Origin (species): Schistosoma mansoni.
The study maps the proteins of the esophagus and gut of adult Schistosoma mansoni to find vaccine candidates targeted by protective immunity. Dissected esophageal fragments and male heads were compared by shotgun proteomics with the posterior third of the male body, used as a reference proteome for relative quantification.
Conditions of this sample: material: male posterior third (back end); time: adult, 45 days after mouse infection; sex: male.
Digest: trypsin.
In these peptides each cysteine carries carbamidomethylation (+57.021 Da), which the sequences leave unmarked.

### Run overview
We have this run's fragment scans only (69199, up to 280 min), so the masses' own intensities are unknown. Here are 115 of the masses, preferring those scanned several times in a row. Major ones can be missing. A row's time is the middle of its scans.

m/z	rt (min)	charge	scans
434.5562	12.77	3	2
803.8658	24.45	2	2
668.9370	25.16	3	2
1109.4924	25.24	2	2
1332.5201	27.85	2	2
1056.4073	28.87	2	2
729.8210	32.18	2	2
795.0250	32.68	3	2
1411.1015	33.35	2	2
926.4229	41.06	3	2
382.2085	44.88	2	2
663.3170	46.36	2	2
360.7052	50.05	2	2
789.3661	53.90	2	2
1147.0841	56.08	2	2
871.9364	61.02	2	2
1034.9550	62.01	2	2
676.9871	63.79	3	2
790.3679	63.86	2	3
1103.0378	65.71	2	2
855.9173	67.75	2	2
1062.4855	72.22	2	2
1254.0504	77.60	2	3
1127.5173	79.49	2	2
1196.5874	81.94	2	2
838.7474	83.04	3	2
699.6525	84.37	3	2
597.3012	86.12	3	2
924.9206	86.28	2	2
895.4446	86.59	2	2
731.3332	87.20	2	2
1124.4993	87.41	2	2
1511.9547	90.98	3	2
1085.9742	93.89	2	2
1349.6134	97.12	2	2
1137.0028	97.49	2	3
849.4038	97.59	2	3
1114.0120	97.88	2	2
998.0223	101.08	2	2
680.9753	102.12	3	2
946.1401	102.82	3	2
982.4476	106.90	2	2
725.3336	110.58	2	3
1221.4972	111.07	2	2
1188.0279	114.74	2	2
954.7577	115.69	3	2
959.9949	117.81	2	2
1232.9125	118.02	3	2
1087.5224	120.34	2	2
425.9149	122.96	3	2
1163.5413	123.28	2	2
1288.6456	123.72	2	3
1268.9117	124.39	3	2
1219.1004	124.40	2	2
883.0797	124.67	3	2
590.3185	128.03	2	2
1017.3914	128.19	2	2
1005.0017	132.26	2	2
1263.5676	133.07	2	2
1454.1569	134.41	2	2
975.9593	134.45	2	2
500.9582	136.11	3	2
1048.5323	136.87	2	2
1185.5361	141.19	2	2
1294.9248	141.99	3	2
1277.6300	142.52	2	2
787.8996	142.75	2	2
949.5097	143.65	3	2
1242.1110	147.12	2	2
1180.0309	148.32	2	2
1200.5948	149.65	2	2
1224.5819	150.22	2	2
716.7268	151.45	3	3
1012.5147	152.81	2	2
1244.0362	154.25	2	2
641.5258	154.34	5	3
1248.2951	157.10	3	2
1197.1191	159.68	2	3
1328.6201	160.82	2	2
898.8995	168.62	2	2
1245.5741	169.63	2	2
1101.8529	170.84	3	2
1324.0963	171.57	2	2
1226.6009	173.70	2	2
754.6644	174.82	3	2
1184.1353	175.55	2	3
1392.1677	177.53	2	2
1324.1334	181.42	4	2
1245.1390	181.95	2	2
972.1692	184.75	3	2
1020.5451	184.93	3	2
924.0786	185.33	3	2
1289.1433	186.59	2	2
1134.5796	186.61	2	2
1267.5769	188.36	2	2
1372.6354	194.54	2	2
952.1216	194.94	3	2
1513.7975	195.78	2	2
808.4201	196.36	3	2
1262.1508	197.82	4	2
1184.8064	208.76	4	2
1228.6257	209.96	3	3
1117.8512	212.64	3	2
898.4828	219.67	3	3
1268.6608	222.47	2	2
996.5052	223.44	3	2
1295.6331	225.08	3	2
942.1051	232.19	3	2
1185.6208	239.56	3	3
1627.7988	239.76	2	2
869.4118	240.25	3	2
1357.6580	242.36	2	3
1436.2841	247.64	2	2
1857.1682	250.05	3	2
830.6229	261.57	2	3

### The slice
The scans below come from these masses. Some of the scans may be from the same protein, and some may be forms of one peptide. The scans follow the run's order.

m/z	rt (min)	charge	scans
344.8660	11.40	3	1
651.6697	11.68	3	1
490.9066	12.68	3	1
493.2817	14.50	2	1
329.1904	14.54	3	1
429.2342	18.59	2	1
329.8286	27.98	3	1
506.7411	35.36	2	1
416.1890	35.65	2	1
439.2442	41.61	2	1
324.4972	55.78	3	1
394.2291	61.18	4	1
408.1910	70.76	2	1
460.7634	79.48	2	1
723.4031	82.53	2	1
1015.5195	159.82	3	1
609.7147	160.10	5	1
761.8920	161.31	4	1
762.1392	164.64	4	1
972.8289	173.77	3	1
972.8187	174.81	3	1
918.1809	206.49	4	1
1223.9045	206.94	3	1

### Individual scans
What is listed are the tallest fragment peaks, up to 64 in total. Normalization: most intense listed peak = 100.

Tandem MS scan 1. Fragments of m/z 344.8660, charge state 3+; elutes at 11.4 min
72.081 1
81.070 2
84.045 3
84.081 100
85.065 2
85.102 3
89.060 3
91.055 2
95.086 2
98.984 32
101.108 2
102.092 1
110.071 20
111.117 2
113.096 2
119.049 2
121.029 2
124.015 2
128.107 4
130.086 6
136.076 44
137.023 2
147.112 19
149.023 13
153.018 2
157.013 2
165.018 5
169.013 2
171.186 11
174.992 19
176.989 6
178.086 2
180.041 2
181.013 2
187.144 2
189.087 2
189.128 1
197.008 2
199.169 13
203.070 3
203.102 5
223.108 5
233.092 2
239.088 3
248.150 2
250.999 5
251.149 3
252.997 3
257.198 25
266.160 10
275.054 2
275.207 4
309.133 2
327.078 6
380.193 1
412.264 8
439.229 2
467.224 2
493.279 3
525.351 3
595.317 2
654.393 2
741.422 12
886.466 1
Match: KYSELHKK
Conf.: near certain, 99%
Alternatives: none
Assigned peaks:
m/z 147.11: y1
m/z 275.21: y2
m/z 412.26: y3
m/z 525.35: y4
m/z 654.39: y5
m/z 741.42: y6
m/z 886.47: b7
m/z 130.09: y1-NH3
m/z 257.20: y2-H2O
m/z 101.11: a1
m/z 380.19: ELH internal
m/z 467.22: SELH internal
m/z 84.05: imm(E-H2O)
m/z 84.08: imm(K-NH3)
m/z 110.07: imm(H)
m/z 136.08: imm(Y)

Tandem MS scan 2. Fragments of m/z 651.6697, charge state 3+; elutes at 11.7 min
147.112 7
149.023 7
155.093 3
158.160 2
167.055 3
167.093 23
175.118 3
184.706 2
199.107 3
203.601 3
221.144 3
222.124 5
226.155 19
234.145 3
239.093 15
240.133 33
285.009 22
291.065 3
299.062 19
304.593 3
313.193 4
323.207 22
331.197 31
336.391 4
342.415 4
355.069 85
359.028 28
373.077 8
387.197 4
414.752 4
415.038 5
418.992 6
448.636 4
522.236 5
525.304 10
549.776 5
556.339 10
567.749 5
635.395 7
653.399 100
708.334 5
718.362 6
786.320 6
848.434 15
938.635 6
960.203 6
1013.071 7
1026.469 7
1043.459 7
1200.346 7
Match: EKPKDSNEDEKPPKPSK
Conf.: very likely, 90%
Alternatives: none
Assigned peaks:
m/z 147.11: y1
m/z 234.15: y2
m/z 331.20: y3
m/z 556.34: y5
m/z 653.40: y6
m/z 848.43: y15^2
m/z 1043.46: b9
m/z 522.24: b9^2
m/z 313.19: y3-H2O
m/z 221.14: y4-H2O^2
m/z 635.40: y6-H2O
m/z 240.13: b2-H2O
m/z 323.21: KPP internal

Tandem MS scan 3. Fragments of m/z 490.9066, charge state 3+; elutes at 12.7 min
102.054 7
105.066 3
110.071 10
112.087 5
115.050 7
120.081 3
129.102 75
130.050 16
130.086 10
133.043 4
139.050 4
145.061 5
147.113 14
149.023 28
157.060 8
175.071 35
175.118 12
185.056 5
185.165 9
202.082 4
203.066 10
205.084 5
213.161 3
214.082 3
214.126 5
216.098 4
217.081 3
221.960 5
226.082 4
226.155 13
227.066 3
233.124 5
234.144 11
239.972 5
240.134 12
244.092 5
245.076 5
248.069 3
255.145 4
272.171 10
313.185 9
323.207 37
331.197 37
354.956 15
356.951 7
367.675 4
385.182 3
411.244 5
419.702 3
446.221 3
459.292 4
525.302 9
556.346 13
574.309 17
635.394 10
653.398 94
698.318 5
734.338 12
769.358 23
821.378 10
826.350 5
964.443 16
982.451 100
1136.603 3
Against scan 2, the neutral mass is about 482.29 Da lighter. Recurring here: that scan's y1, y2, y3, y5 and y6.
Match: DSNEDEKPPKPSK
Conf.: near certain, 99%
Alternatives: none
Assigned peaks:
m/z 147.11: y1
m/z 234.14: y2
m/z 331.20: y3
m/z 459.29: y4
m/z 556.35: y5
m/z 653.40: y6
m/z 203.07: b2
m/z 129.10: y1-H2O
m/z 130.09: y1-NH3
m/z 313.19: y3-H2O
m/z 1136.60: y10-H2O
m/z 185.06: b2-H2O
m/z 175.07: a2
m/z 323.21: KPP internal
m/z 102.05: imm(E)

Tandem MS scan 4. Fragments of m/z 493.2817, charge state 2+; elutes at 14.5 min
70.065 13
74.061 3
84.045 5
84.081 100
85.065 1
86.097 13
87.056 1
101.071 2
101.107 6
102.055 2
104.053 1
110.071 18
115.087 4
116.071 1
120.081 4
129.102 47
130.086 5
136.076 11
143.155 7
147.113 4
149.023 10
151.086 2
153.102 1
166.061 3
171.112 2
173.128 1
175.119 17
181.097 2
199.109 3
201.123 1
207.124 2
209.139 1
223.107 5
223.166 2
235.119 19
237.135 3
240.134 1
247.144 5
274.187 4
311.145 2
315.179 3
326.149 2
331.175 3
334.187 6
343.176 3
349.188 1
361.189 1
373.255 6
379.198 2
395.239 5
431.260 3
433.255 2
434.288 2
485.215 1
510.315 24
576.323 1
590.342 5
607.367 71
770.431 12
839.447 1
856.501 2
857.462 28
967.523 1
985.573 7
Match: KSYPHVVR
Conf.: near certain, 99%
Alternatives: none
Assigned peaks:
m/z 175.12: y1
m/z 274.19: y2
m/z 373.26: y3
m/z 510.32: y4
m/z 607.37: y5
m/z 770.43: y6
m/z 857.46: y7
m/z 379.20: b3
m/z 590.34: y5-NH3
m/z 839.45: y7-H2O
m/z 199.11: b2-NH3
m/z 361.19: b3-H2O
m/z 101.11: a1
m/z 207.12: PH-CO internal
m/z 209.14: HV-CO internal
m/z 235.12: PH internal
m/z 237.14: HV internal
m/z 334.19: PHV internal
m/z 433.26: PHVV internal
m/z 485.22: SYPH internal
m/z 70.07: imm(P)
m/z 84.08: imm(K-NH3)
m/z 110.07: imm(H)
m/z 136.08: imm(Y)

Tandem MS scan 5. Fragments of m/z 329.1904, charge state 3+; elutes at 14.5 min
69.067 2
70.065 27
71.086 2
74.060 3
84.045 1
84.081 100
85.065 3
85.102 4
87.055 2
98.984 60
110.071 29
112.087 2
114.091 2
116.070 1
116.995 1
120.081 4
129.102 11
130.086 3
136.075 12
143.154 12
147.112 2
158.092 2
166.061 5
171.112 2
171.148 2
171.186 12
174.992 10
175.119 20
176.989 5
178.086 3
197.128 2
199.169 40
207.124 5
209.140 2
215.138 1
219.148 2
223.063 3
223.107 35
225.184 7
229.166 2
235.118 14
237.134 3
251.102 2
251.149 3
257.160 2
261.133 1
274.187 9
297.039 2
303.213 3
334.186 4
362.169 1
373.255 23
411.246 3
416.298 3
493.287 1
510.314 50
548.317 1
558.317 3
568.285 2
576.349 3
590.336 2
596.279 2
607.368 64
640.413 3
The same neutral mass as scan 4, at another charge and at about the same time. Recurring here: that scan's y1, y2, y3, y4 and y5.
Match: KSYPHVVR
Conf.: near certain, 99%
Alternatives: none
Assigned peaks:
m/z 175.12: y1
m/z 274.19: y2
m/z 373.26: y3
m/z 510.31: y4
m/z 607.37: y5
m/z 158.09: y1-NH3
m/z 257.16: y2-NH3
m/z 493.29: y4-NH3
m/z 590.34: y5-NH3
m/z 362.17: b3-NH3
m/z 596.28: b5-NH3
m/z 334.19: PHV internal
m/z 70.07: imm(P)
m/z 84.08: imm(K-NH3)
m/z 110.07: imm(H)
m/z 112.09: imm(R-NH3)
m/z 136.08: imm(Y)

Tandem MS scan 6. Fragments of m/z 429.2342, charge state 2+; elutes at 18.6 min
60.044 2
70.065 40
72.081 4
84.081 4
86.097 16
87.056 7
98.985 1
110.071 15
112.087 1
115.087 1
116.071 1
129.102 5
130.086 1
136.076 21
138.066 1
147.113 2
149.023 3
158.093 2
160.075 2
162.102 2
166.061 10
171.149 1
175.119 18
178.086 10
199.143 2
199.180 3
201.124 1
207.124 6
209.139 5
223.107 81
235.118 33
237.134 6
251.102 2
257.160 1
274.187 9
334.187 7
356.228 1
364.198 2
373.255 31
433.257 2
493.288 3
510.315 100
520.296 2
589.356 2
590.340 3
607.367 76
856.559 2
Compared with scan 4, this peptide measures about 128.10 Da lighter. Recurring here: scan 4's y1, y2, y3, y4 and y5. Shifted by that mass: that scan's b3 to 251.10 (b2 here).
Match: SYPHVVR
Conf.: near certain, 99%
Alternatives: none
Assigned peaks:
m/z 175.12: y1
m/z 274.19: y2
m/z 373.26: y3
m/z 510.32: y4
m/z 607.37: y5
m/z 251.10: b2
m/z 158.09: y1-NH3
m/z 257.16: y2-NH3
m/z 356.23: y3-NH3
m/z 493.29: y4-NH3
m/z 590.34: y5-NH3
m/z 60.04: a1
m/z 223.11: a2
m/z 171.15: VV-CO internal
m/z 199.14: VV internal
m/z 207.12: PH-CO internal
m/z 209.14: HV-CO internal
m/z 235.12: PH internal
m/z 237.13: HV internal
m/z 334.19: PHV internal
m/z 433.26: PHVV internal
m/z 70.07: imm(P)
m/z 72.08: imm(V)
m/z 110.07: imm(H)
m/z 112.09: imm(R-NH3)
m/z 136.08: imm(Y)

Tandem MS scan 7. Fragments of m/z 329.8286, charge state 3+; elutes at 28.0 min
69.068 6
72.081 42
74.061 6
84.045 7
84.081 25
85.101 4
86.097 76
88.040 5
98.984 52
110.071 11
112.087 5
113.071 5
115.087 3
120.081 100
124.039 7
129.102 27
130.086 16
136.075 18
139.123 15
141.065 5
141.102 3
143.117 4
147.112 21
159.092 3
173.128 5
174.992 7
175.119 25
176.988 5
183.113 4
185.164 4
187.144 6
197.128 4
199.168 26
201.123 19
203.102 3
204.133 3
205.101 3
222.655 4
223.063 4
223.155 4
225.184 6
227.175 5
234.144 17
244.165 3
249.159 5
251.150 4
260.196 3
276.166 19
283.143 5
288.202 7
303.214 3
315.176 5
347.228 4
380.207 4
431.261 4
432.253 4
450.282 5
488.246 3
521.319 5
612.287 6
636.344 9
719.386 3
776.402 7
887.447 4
Match: FGM[Oxidation]DAFKR
Conf.: near certain, 99%
Alternatives: none
Assigned peaks:
m/z 175.12: y1
m/z 303.21: y2
m/z 450.28: y3
m/z 521.32: y4
m/z 636.34: y5
m/z 719.39: y6-CH4SO
m/z 776.40: y7-CH4SO
m/z 84.08: imm(K-NH3)
m/z 88.04: imm(D)
m/z 112.09: imm(R-NH3)
m/z 120.08: imm(F)

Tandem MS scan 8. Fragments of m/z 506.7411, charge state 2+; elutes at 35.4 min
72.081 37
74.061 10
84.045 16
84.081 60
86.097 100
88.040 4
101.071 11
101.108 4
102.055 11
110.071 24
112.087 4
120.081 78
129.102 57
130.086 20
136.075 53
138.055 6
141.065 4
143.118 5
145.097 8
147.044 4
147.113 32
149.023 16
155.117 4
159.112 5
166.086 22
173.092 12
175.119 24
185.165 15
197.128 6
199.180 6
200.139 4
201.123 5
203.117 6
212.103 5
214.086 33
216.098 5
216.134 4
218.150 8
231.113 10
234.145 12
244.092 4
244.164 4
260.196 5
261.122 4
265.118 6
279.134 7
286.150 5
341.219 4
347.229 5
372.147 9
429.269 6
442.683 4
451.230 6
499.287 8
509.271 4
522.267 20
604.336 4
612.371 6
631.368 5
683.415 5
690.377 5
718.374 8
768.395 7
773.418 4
Match: FM[Oxidation]NEQLSK
Conf.: near certain, 99%
Alternatives: none
Assigned peaks:
m/z 147.11: y1
m/z 234.15: y2
m/z 347.23: y3
m/z 604.34: y5
m/z 718.37: y6
m/z 129.10: y1-H2O
m/z 130.09: y1-NH3
m/z 216.13: y2-H2O
m/z 231.11: b2-CH4SO
m/z 84.05: imm(E-H2O)
m/z 84.08: imm(K-NH3)
m/z 86.10: imm(L/I)
m/z 101.07: imm(Q)
m/z 101.11: imm(K)
m/z 102.06: imm(E)
m/z 120.08: imm(F)

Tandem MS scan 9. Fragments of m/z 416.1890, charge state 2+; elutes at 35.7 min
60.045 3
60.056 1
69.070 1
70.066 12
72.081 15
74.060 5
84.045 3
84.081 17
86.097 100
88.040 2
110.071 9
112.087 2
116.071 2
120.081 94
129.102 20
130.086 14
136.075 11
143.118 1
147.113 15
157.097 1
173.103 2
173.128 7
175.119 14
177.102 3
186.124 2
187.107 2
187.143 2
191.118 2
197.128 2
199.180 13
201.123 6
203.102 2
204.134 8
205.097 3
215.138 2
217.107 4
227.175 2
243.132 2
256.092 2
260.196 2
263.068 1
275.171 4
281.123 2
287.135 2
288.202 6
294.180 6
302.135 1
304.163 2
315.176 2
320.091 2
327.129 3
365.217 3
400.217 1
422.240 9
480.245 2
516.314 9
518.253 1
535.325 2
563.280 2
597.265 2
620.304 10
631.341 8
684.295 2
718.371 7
Relative to scan 7, this peptide measures about 156.10 Da lighter. Moved by the same mass: scan 7's y2 to 147.11 (y1 here), y3 to 294.18 (y2 here), y4 to 365.22 (y3 here), y5 to 480.25 (y4 here).
Match: FGM[Oxidation]DAFK
Conf.: near certain, 99%
Alternatives: none
Assigned peaks:
m/z 147.11: y1
m/z 294.18: y2
m/z 365.22: y3
m/z 480.25: y4
m/z 684.30: y6
m/z 205.10: b2
m/z 129.10: y1-H2O
m/z 130.09: y1-NH3
m/z 563.28: y5-CH4SO
m/z 620.30: y6-CH4SO
m/z 177.10: a2
m/z 320.09: GM[Oxidation]D internal
m/z 84.08: imm(K-NH3)
m/z 88.04: imm(D)
m/z 120.08: imm(F)

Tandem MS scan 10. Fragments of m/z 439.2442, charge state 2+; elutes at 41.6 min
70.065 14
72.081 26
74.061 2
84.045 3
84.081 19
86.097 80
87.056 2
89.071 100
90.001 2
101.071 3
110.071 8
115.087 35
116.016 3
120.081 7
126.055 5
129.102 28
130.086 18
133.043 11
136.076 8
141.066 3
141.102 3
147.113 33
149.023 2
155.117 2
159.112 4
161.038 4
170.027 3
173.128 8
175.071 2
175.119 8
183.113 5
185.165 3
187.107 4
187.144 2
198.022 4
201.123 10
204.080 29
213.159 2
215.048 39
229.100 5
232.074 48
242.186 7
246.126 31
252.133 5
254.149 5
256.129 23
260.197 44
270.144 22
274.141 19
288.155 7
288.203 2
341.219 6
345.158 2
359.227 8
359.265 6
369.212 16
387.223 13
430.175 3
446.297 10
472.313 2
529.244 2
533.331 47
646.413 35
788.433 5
Match: ACISSVLK
Conf.: near certain, 99%
Alternatives: none
Assigned peaks:
m/z 147.11: y1
m/z 260.20: y2
m/z 359.27: y3
m/z 446.30: y4
m/z 533.33: y5
m/z 646.41: y6
m/z 232.07: b2
m/z 345.16: b3
m/z 129.10: y1-H2O
m/z 130.09: y1-NH3
m/z 242.19: y2-H2O
m/z 788.43: y7-H2O
m/z 204.08: a2
m/z 159.11: SV-CO internal
m/z 173.13: IS-CO internal
m/z 175.07: SS internal
m/z 183.11: IS-H2O internal
m/z 185.17: VL-CO internal
m/z 187.11: SV internal
m/z 201.12: IS internal
m/z 213.16: VL internal
m/z 256.13: SSV-H2O internal
m/z 270.14: ISS-H2O internal
m/z 274.14: SSV internal
m/z 288.16: ISS internal
m/z 387.22: ISSV internal
m/z 72.08: imm(V)
m/z 84.08: imm(K-NH3)
m/z 86.10: imm(L/I)
m/z 133.04: imm(C(cam))

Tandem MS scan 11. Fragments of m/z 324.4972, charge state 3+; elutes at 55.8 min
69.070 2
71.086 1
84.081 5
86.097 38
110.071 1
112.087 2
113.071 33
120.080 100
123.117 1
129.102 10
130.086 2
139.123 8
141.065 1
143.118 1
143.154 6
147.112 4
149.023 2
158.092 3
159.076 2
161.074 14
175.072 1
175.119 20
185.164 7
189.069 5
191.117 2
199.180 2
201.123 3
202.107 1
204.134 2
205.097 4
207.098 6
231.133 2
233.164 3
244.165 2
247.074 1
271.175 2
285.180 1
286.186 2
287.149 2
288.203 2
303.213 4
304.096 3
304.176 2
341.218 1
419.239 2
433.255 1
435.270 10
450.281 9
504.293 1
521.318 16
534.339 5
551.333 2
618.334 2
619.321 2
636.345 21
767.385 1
Against scan 7, this peptide measures about 15.99 Da lighter. The peaks in common include that scan's y1, y2, y3, y4 and y5.
Match: FGMDAFKR
Conf.: near certain, 99%
Alternatives: none
Assigned peaks:
m/z 175.12: y1
m/z 303.21: y2
m/z 450.28: y3
m/z 521.32: y4
m/z 636.35: y5
m/z 767.39: y6
m/z 205.10: b2
m/z 158.09: y1-NH3
m/z 286.19: y2-NH3
m/z 433.26: y3-NH3
m/z 504.29: y4-NH3
m/z 618.33: y5-H2O
m/z 619.32: y5-NH3
m/z 161.07: GM-CO internal
m/z 189.07: GM internal
m/z 247.07: MD internal
m/z 304.10: GMD internal
m/z 84.08: imm(K-NH3)
m/z 112.09: imm(R-NH3)
m/z 120.08: imm(F)

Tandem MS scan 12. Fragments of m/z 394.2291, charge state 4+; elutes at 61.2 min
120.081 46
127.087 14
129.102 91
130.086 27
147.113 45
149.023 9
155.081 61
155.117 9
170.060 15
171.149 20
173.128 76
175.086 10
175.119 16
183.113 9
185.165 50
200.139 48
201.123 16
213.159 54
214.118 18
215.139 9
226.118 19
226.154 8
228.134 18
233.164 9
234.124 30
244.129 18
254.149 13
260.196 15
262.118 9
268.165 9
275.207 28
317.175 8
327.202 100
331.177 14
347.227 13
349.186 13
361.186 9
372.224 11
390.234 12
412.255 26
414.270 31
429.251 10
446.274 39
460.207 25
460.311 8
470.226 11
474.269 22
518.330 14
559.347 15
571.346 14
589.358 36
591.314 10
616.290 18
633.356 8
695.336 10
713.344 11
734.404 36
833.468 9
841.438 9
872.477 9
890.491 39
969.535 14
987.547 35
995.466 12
Match: IVNFIPGVTDKDKK
Conf.: near certain, 99%
Alternatives: none
Assigned peaks:
m/z 147.11: y1
m/z 275.21: y2
m/z 390.23: y3
m/z 518.33: y4
m/z 633.36: y5
m/z 734.40: y6
m/z 833.47: y7
m/z 890.49: y8
m/z 987.55: y9
m/z 213.16: b2
m/z 327.20: b3
m/z 474.27: b4
m/z 129.10: y1-H2O
m/z 130.09: y1-NH3
m/z 372.22: y3-H2O
m/z 872.48: y8-H2O
m/z 969.54: y9-H2O
m/z 185.17: a2
m/z 446.27: a4
m/z 254.15: PGV internal
m/z 268.17: IPG internal
m/z 361.19: VNF internal
m/z 470.23: PGVTD internal
m/z 120.08: imm(F)

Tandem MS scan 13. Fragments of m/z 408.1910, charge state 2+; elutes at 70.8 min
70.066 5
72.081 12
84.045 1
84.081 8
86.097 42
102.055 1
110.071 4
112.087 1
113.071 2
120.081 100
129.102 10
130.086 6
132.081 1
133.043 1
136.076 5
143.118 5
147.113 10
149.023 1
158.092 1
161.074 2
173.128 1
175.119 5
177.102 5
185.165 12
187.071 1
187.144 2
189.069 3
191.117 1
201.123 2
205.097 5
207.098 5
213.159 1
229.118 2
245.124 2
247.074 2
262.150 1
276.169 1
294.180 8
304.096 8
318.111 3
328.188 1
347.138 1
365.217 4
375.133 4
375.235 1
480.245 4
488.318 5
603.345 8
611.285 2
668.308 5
Against scan 9, the neutral mass is about 16.00 Da lighter. Recurring here: scan 9's b2, y1, y2, y3 and y4. Shifted by that mass: scan 9's y6 to 668.31.
Match: FGMDAFK
Conf.: near certain, 99%
Alternatives: none
Assigned peaks:
m/z 147.11: y1
m/z 294.18: y2
m/z 365.22: y3
m/z 480.25: y4
m/z 611.29: y5
m/z 668.31: y6
m/z 205.10: b2
m/z 129.10: y1-H2O
m/z 130.09: y1-NH3
m/z 276.17: y2-H2O
m/z 177.10: a2
m/z 161.07: GM-CO internal
m/z 187.07: DA internal
m/z 189.07: GM internal
m/z 247.07: MD internal
m/z 304.10: GMD internal
m/z 318.11: MDA internal
m/z 375.13: GMDA internal
m/z 84.08: imm(K-NH3)
m/z 120.08: imm(F)

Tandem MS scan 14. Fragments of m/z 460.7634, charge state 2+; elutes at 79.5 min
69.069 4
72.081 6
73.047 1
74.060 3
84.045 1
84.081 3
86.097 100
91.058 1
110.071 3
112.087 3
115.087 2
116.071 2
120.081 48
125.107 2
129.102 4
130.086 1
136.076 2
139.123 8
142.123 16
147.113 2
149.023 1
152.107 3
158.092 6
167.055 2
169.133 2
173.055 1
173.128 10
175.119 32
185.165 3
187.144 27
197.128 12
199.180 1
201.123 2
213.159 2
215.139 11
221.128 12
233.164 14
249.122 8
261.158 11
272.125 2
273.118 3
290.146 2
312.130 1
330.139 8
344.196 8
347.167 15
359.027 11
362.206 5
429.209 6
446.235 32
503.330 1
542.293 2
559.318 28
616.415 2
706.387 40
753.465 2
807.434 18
Match: ITFLVGDR
Conf.: near certain, 99%
Alternatives: none
Assigned peaks:
m/z 175.12: y1
m/z 290.15: y2
m/z 347.17: y3
m/z 446.24: y4
m/z 559.32: y5
m/z 706.39: y6
m/z 807.43: y7
m/z 215.14: b2
m/z 362.21: b3
m/z 158.09: y1-NH3
m/z 273.12: y2-NH3
m/z 330.14: y3-NH3
m/z 429.21: y4-NH3
m/z 542.29: y5-NH3
m/z 197.13: b2-H2O
m/z 344.20: b3-H2O
m/z 187.14: a2
m/z 173.06: GD internal
m/z 185.17: LV-CO internal
m/z 213.16: LV internal
m/z 221.13: TF-CO internal
m/z 233.16: FL-CO internal
m/z 249.12: TF internal
m/z 261.16: FL internal
m/z 272.13: VGD internal
m/z 72.08: imm(V)
m/z 74.06: imm(T)
m/z 86.10: imm(L/I)
m/z 112.09: imm(R-NH3)
m/z 120.08: imm(F)

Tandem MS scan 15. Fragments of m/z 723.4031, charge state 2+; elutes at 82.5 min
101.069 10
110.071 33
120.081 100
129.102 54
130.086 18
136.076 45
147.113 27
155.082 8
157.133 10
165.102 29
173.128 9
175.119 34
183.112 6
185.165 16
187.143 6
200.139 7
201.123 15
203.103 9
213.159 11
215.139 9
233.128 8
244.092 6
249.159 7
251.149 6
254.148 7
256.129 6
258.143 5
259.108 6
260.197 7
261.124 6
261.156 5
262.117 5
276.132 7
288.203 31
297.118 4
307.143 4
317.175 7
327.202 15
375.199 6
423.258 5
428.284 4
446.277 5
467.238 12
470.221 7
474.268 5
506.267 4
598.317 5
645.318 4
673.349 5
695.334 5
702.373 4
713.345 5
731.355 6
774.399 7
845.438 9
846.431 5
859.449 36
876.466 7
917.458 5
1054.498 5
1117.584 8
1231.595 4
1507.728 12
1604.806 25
Compared with scan 12, this peptide measures about 128.10 Da lighter. Shared peaks include that scan's b2, b3, b4 and y1. Moved by the same mass: scan 12's y9 to 859.45 (y8 here).
Match: IVNFIPGVTDKDK
Conf.: very likely, 90%
Alternatives: none
Assigned peaks:
m/z 147.11: y1
m/z 859.45: y8
m/z 213.16: b2
m/z 327.20: b3
m/z 474.27: b4
m/z 129.10: y1-H2O
m/z 130.09: y1-NH3
m/z 185.17: a2
m/z 446.28: a4
m/z 254.15: PGV internal
m/z 258.14: GVT internal
m/z 375.20: NFI internal
m/z 470.22: PGVTD internal
m/z 598.32: PGVTDK internal
m/z 120.08: imm(F)

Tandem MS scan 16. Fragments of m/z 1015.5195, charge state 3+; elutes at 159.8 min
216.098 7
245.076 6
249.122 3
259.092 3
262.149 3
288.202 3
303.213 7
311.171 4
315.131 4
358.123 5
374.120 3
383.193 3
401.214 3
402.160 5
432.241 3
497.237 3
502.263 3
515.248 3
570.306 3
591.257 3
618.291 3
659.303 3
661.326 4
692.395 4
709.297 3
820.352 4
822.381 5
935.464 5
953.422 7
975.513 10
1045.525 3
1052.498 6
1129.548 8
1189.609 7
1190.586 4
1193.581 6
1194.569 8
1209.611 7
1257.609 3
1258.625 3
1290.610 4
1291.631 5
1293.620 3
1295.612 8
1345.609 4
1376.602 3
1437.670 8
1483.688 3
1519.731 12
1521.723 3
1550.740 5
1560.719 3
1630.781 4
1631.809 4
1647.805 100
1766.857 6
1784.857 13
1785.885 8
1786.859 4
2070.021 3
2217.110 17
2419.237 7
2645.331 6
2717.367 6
Match: LSQADITVFTALHPLFTHVYEENDRK
Conf.: near certain, 99%
Alternatives: none
Assigned peaks:
m/z 303.21: y2
m/z 661.33: y5
m/z 953.42: y7
m/z 1052.50: y8
m/z 1290.61: y10
m/z 1437.67: y11
m/z 1550.74: y12
m/z 1647.81: y13
m/z 1784.86: y14
m/z 2070.02: y17
m/z 2217.11: y18
m/z 2645.33: y22
m/z 515.25: b5
m/z 975.51: b9
m/z 401.21: y3-NH3
m/z 1630.78: y13-NH3
m/z 1766.86: y14-H2O
m/z 311.17: b3-H2O
m/z 383.19: b4-NH3
m/z 497.24: b5-H2O
m/z 216.10: SQ internal
m/z 249.12: FT internal
m/z 259.09: EE internal
m/z 315.13: QAD internal
m/z 402.16: SQAD internal

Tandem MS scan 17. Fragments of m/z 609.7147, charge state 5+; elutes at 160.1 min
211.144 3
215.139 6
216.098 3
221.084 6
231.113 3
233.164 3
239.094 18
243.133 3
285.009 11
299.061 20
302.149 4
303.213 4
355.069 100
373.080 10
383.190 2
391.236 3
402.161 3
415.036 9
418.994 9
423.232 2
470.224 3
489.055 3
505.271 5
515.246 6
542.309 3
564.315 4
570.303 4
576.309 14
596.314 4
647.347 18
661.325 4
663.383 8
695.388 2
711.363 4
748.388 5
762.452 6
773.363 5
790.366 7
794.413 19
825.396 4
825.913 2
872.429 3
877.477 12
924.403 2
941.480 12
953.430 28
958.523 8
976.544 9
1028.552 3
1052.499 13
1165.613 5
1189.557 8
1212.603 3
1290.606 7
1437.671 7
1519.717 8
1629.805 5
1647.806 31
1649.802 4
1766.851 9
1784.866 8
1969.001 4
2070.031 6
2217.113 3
The same neutral mass as scan 16, at another charge and at about the same time. The peaks in common include that scan's y7, y8, y10, y11, y13, y14, y17 and y18.
Match: LSQADITVFTALHPLFTHVYEENDRK
Conf.: near certain, 99%
Alternatives: none
Assigned peaks:
m/z 303.21: y2
m/z 661.33: y5
m/z 790.37: y6
m/z 953.43: y7
m/z 1052.50: y8
m/z 1189.56: y9
m/z 1290.61: y10
m/z 1437.67: y11
m/z 1647.81: y13
m/z 1784.87: y14
m/z 1969.00: y16
m/z 2070.03: y17
m/z 2217.11: y18
m/z 515.25: b5
m/z 1629.81: y13-H2O
m/z 1766.85: y14-H2O
m/z 383.19: b4-NH3
m/z 711.36: b7-H2O
m/z 402.16: SQAD internal
m/z 423.23: TALH internal
m/z 596.31: PLFTH internal
m/z 695.39: PLFTHV internal

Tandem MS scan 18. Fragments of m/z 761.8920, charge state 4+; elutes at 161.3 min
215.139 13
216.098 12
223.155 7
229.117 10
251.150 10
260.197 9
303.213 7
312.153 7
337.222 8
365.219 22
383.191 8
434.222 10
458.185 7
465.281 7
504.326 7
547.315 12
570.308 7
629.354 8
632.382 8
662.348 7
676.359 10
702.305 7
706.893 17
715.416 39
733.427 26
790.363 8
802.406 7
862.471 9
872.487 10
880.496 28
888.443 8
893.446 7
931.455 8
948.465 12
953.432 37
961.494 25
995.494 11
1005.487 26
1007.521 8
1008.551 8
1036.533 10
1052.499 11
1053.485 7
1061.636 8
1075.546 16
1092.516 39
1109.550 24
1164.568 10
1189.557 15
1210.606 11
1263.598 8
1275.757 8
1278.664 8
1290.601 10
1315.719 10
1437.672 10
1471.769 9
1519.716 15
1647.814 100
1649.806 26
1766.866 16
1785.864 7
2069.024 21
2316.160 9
The same neutral mass as scan 17, at another charge. The peaks in common include scan 17's y2, y6, y7, y8, y9, y10, y11 and y13.
Match: LSQADITVFTALHPLFTHVYEENDRK
Conf.: very likely, 90%
Alternatives: none
Assigned peaks:
m/z 303.21: y2
m/z 790.36: y6
m/z 953.43: y7
m/z 1052.50: y8
m/z 1189.56: y9
m/z 1290.60: y10
m/z 1437.67: y11
m/z 1647.81: y13
m/z 2316.16: y19
m/z 1766.87: y14-H2O
m/z 312.15: b3-NH3
m/z 383.19: b4-NH3

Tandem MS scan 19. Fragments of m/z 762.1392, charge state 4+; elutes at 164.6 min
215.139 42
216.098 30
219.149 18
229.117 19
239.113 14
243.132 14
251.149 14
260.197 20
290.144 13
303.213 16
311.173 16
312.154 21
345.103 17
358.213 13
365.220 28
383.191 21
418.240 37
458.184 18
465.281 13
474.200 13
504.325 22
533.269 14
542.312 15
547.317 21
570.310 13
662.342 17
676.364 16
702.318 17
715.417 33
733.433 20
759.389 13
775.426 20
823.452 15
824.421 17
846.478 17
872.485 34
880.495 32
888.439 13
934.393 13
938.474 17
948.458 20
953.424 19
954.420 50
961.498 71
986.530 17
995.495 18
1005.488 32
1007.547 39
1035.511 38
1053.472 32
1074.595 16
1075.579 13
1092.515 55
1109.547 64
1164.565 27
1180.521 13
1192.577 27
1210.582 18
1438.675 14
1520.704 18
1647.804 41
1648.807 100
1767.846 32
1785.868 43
Compared with scan 18, the neutral mass is about 0.99 Da heavier. The peaks in common include that scan's y2. Moved by the same mass: that scan's y7 to 954.42, y8 to 1053.47, y11 to 1438.68, y13 to 1648.81.
Match: LSQADITVFTALHPLFTHVYEEN[Deamidated]DRK
Conf.: very likely, 90%
Alternatives: none
Assigned peaks:
m/z 303.21: y2
m/z 418.24: y3
m/z 533.27: y4
m/z 954.42: y7
m/z 1053.47: y8
m/z 1438.68: y11
m/z 1648.81: y13
m/z 1785.87: y14
m/z 1109.55: y18^2
m/z 1767.85: y14-H2O
m/z 311.17: b3-H2O
m/z 312.15: b3-NH3
m/z 383.19: b4-NH3
m/z 358.21: PLF internal

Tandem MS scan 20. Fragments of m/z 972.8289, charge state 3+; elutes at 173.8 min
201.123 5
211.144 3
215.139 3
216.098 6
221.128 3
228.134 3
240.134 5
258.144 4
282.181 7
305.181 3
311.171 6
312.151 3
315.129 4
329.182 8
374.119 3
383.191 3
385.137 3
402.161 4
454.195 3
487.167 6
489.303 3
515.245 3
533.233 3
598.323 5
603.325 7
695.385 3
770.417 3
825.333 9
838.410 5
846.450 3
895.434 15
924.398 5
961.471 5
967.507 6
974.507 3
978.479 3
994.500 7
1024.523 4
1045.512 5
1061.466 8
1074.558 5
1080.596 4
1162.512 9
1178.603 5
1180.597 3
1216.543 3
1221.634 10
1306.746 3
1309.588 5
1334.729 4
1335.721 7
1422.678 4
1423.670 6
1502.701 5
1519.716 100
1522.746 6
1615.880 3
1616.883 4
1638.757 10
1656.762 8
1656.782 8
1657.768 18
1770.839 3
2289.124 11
Relative to scan 16, the neutral mass is about 128.07 Da lighter. The peaks in common include scan 16's b5. Moved by the same mass: scan 16's y7 to 825.33 (y6 here), y11 to 1309.59 (y10 here), y12 to 1422.68 (y11 here), y13 to 1519.72 (y12 here), y14 to 1656.78 (y13 here).
Match: LSQADITVFTALHPLFTHVYEENDR
Conf.: very likely, 90%
Alternatives: none
Assigned peaks:
m/z 533.23: y4
m/z 825.33: y6
m/z 924.40: y7
m/z 1061.47: y8
m/z 1162.51: y9
m/z 1309.59: y10
m/z 1422.68: y11
m/z 1519.72: y12
m/z 1656.78: y13
m/z 2289.12: y19
m/z 201.12: b2
m/z 329.18: b3
m/z 515.25: b5
m/z 454.20: y7-NH3^2
m/z 1502.70: y12-NH3
m/z 1638.76: y13-H2O
m/z 311.17: b3-H2O
m/z 312.15: b3-NH3
m/z 383.19: b4-NH3
m/z 211.14: PL internal
m/z 215.14: IT internal
m/z 216.10: SQ internal
m/z 315.13: QAD internal
m/z 402.16: SQAD internal
m/z 695.39: PLFTHV internal
m/z 1423.67: y11+i
Probably co-isolated: EKAPAIIFIDELDAIGTK (2+), giving b2 258.14, y3 305.18, y5 489.30, y11 1221.63, y12 1334.73

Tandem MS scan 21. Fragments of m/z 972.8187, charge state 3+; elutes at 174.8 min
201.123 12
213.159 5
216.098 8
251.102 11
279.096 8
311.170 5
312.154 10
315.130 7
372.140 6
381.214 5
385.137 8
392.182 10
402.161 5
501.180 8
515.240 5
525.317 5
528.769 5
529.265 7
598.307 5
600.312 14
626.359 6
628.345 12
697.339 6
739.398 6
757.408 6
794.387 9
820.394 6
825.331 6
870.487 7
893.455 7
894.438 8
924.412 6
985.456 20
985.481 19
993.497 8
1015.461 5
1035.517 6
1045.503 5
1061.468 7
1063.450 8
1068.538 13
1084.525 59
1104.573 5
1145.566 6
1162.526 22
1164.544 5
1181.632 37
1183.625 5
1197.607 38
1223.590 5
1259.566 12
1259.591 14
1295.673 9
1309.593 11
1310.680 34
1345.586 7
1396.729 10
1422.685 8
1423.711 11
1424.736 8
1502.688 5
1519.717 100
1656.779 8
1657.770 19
The same precursor as scan 20. Recurring here: scan 20's y6, y7, y8, y9, y10, y11, y12 and y13.
Match: LSQADITVFTALHPLFTHVYEENDR
Conf.: very likely, 90%
Alternatives: none
Assigned peaks:
m/z 825.33: y6
m/z 924.41: y7
m/z 1061.47: y8
m/z 1162.53: y9
m/z 1309.59: y10
m/z 1422.69: y11
m/z 1519.72: y12
m/z 1656.78: y13
m/z 201.12: b2
m/z 515.24: b5
m/z 1502.69: y12-NH3
m/z 820.39: y13-NH3^2
m/z 311.17: b3-H2O
m/z 312.15: b3-NH3
m/z 739.40: b14-NH3^2
m/z 1183.63: b21-H2O^2
m/z 315.13: QAD internal
m/z 392.18: VYE internal
m/z 402.16: SQAD internal

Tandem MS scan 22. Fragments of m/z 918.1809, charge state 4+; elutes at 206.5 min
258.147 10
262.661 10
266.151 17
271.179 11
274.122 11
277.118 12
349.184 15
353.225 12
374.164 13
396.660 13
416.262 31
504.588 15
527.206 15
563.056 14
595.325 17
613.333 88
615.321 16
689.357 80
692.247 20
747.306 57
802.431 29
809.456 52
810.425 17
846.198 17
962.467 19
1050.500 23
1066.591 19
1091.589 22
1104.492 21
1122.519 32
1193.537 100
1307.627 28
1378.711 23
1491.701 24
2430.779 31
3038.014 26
Match: FPPATVPVFEADDGTCLFDVNAIACCLGTDQLR
Conf.: very likely, 90%
Alternatives: none
Assigned peaks:
m/z 416.26: y3
m/z 266.15: y4^2
m/z 689.36: y6
m/z 802.43: y7
m/z 962.47: y8
m/z 1193.54: y10
m/z 1491.70: y13
m/z 613.33: b6
m/z 809.46: b8
m/z 271.18: y2-NH3
m/z 1104.49: y9-H2O
m/z 595.33: b6-H2O
m/z 274.12: CL internal
m/z 277.12: FE internal

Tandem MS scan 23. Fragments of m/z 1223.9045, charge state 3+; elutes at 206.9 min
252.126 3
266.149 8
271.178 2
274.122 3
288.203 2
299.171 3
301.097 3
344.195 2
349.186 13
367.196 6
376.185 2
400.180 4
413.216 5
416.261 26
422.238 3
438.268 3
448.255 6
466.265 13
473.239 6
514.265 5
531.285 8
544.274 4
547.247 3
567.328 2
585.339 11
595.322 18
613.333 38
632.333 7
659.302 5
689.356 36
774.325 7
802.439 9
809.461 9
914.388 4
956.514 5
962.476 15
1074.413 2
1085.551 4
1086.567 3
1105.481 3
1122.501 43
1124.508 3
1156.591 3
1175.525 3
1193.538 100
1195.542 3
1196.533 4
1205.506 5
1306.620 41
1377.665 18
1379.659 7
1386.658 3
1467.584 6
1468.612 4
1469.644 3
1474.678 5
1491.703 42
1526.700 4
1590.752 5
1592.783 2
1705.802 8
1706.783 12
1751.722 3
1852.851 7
Same neutral mass as scan 22, at another charge and at about the same time. The peaks in common include scan 22's b8, y3, y4^2, y6, y7, y8, y10 and y13.
Match: FPPATVPVFEADDGTCLFDVNAIACCLGTDQLR
Conf.: near certain, 99%
Alternatives: none
Assigned peaks:
m/z 288.20: y2
m/z 416.26: y3
m/z 531.29: y4
m/z 266.15: y4^2
m/z 632.33: y5
m/z 689.36: y6
m/z 802.44: y7
m/z 962.48: y8
m/z 1122.50: y9
m/z 1193.54: y10
m/z 1306.62: y11
m/z 1377.67: y12
m/z 1491.70: y13
m/z 1590.75: y14
m/z 1705.80: y15
m/z 1852.85: y16
m/z 413.22: b4
m/z 514.27: b5
m/z 613.33: b6
m/z 809.46: b8
m/z 956.51: b9
m/z 1085.55: b10
m/z 1156.59: b11
m/z 1386.66: b13
m/z 271.18: y2-NH3
m/z 1105.48: y9-NH3
m/z 1175.53: y10-H2O
m/z 1474.68: y13-NH3
m/z 595.32: b6-H2O
m/z 1526.70: b15-H2O
m/z 585.34: a6
m/z 274.12: CL internal
m/z 299.17: NAI internal
m/z 344.20: PVF internal
m/z 367.20: PPAT internal
m/z 376.19: VFE internal
m/z 400.18: DVNA internal
m/z 466.27: PPATV internal
m/z 473.24: PVFE internal
m/z 544.27: PVFEA internal
m/z 659.30: PVFEAD internal

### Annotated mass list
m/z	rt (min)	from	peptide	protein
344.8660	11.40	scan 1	KYSELHKK	Elongation factor 1-gamma, putative (G4LXB1)
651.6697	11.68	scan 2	EKPKDSNEDEKPPKPSK	Elongation factor 1-gamma, putative (G4LXB1)
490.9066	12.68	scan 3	DSNEDEKPPKPSK	Elongation factor 1-gamma, putative (G4LXB1)
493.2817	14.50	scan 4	KSYPHVVR	Elongation factor 1-gamma, putative (G4LXB1)
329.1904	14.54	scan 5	KSYPHVVR	Elongation factor 1-gamma, putative (G4LXB1)
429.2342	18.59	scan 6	SYPHVVR	Elongation factor 1-gamma, putative (G4LXB1)
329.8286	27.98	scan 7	FGM[Oxidation]DAFKR	Elongation factor 1-gamma, putative (G4LXB1)
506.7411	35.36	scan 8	FM[Oxidation]NEQLSK	Elongation factor 1-gamma, putative (G4LXB1)
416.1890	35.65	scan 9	FGM[Oxidation]DAFK	Elongation factor 1-gamma, putative (G4LXB1)
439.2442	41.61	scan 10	ACISSVLK	Elongation factor 1-gamma, putative (G4LXB1)
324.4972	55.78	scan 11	FGMDAFKR	Elongation factor 1-gamma, putative (G4LXB1)
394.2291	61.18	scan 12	IVNFIPGVTDKDKK	Elongation factor 1-gamma, putative (G4LXB1)
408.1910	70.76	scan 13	FGMDAFK	Elongation factor 1-gamma, putative (G4LXB1)
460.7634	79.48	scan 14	ITFLVGDR	Elongation factor 1-gamma, putative (G4LXB1)
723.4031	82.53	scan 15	IVNFIPGVTDKDK	Elongation factor 1-gamma, putative (G4LXB1)
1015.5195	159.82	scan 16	LSQADITVFTALHPLFTHVYEENDRK	Elongation factor 1-gamma, putative (G4LXB1)
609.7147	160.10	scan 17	LSQADITVFTALHPLFTHVYEENDRK	Elongation factor 1-gamma, putative (G4LXB1)
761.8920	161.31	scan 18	LSQADITVFTALHPLFTHVYEENDRK	Elongation factor 1-gamma, putative (G4LXB1)
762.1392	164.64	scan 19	LSQADITVFTALHPLFTHVYEEN[Deamidated]DRK	Elongation factor 1-gamma, putative (G4LXB1)
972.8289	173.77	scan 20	LSQADITVFTALHPLFTHVYEENDR	Elongation factor 1-gamma, putative (G4LXB1)
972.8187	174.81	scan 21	LSQADITVFTALHPLFTHVYEENDR	Elongation factor 1-gamma, putative (G4LXB1)
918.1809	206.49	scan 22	FPPATVPVFEADDGTCLFDVNAIACCLGTDQLR	Elongation factor 1-gamma, putative (G4LXB1)
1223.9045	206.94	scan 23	FPPATVPVFEADDGTCLFDVNAIACCLGTDQLR	Elongation factor 1-gamma, putative (G4LXB1)

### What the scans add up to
- Scans 1, 2, 3, 4, 5, 6, 7, 8, 9, 10, 11, 12, 13, 14, 15, 16, 17, 18, 19, 20, 21, 22 and 23: 15 peptides of Elongation factor 1-gamma, putative (G4LXB1). These scans cover residues 32-45, 50-82, 128-184, 215-222, 246-262 and 273-280 of its 417 residues.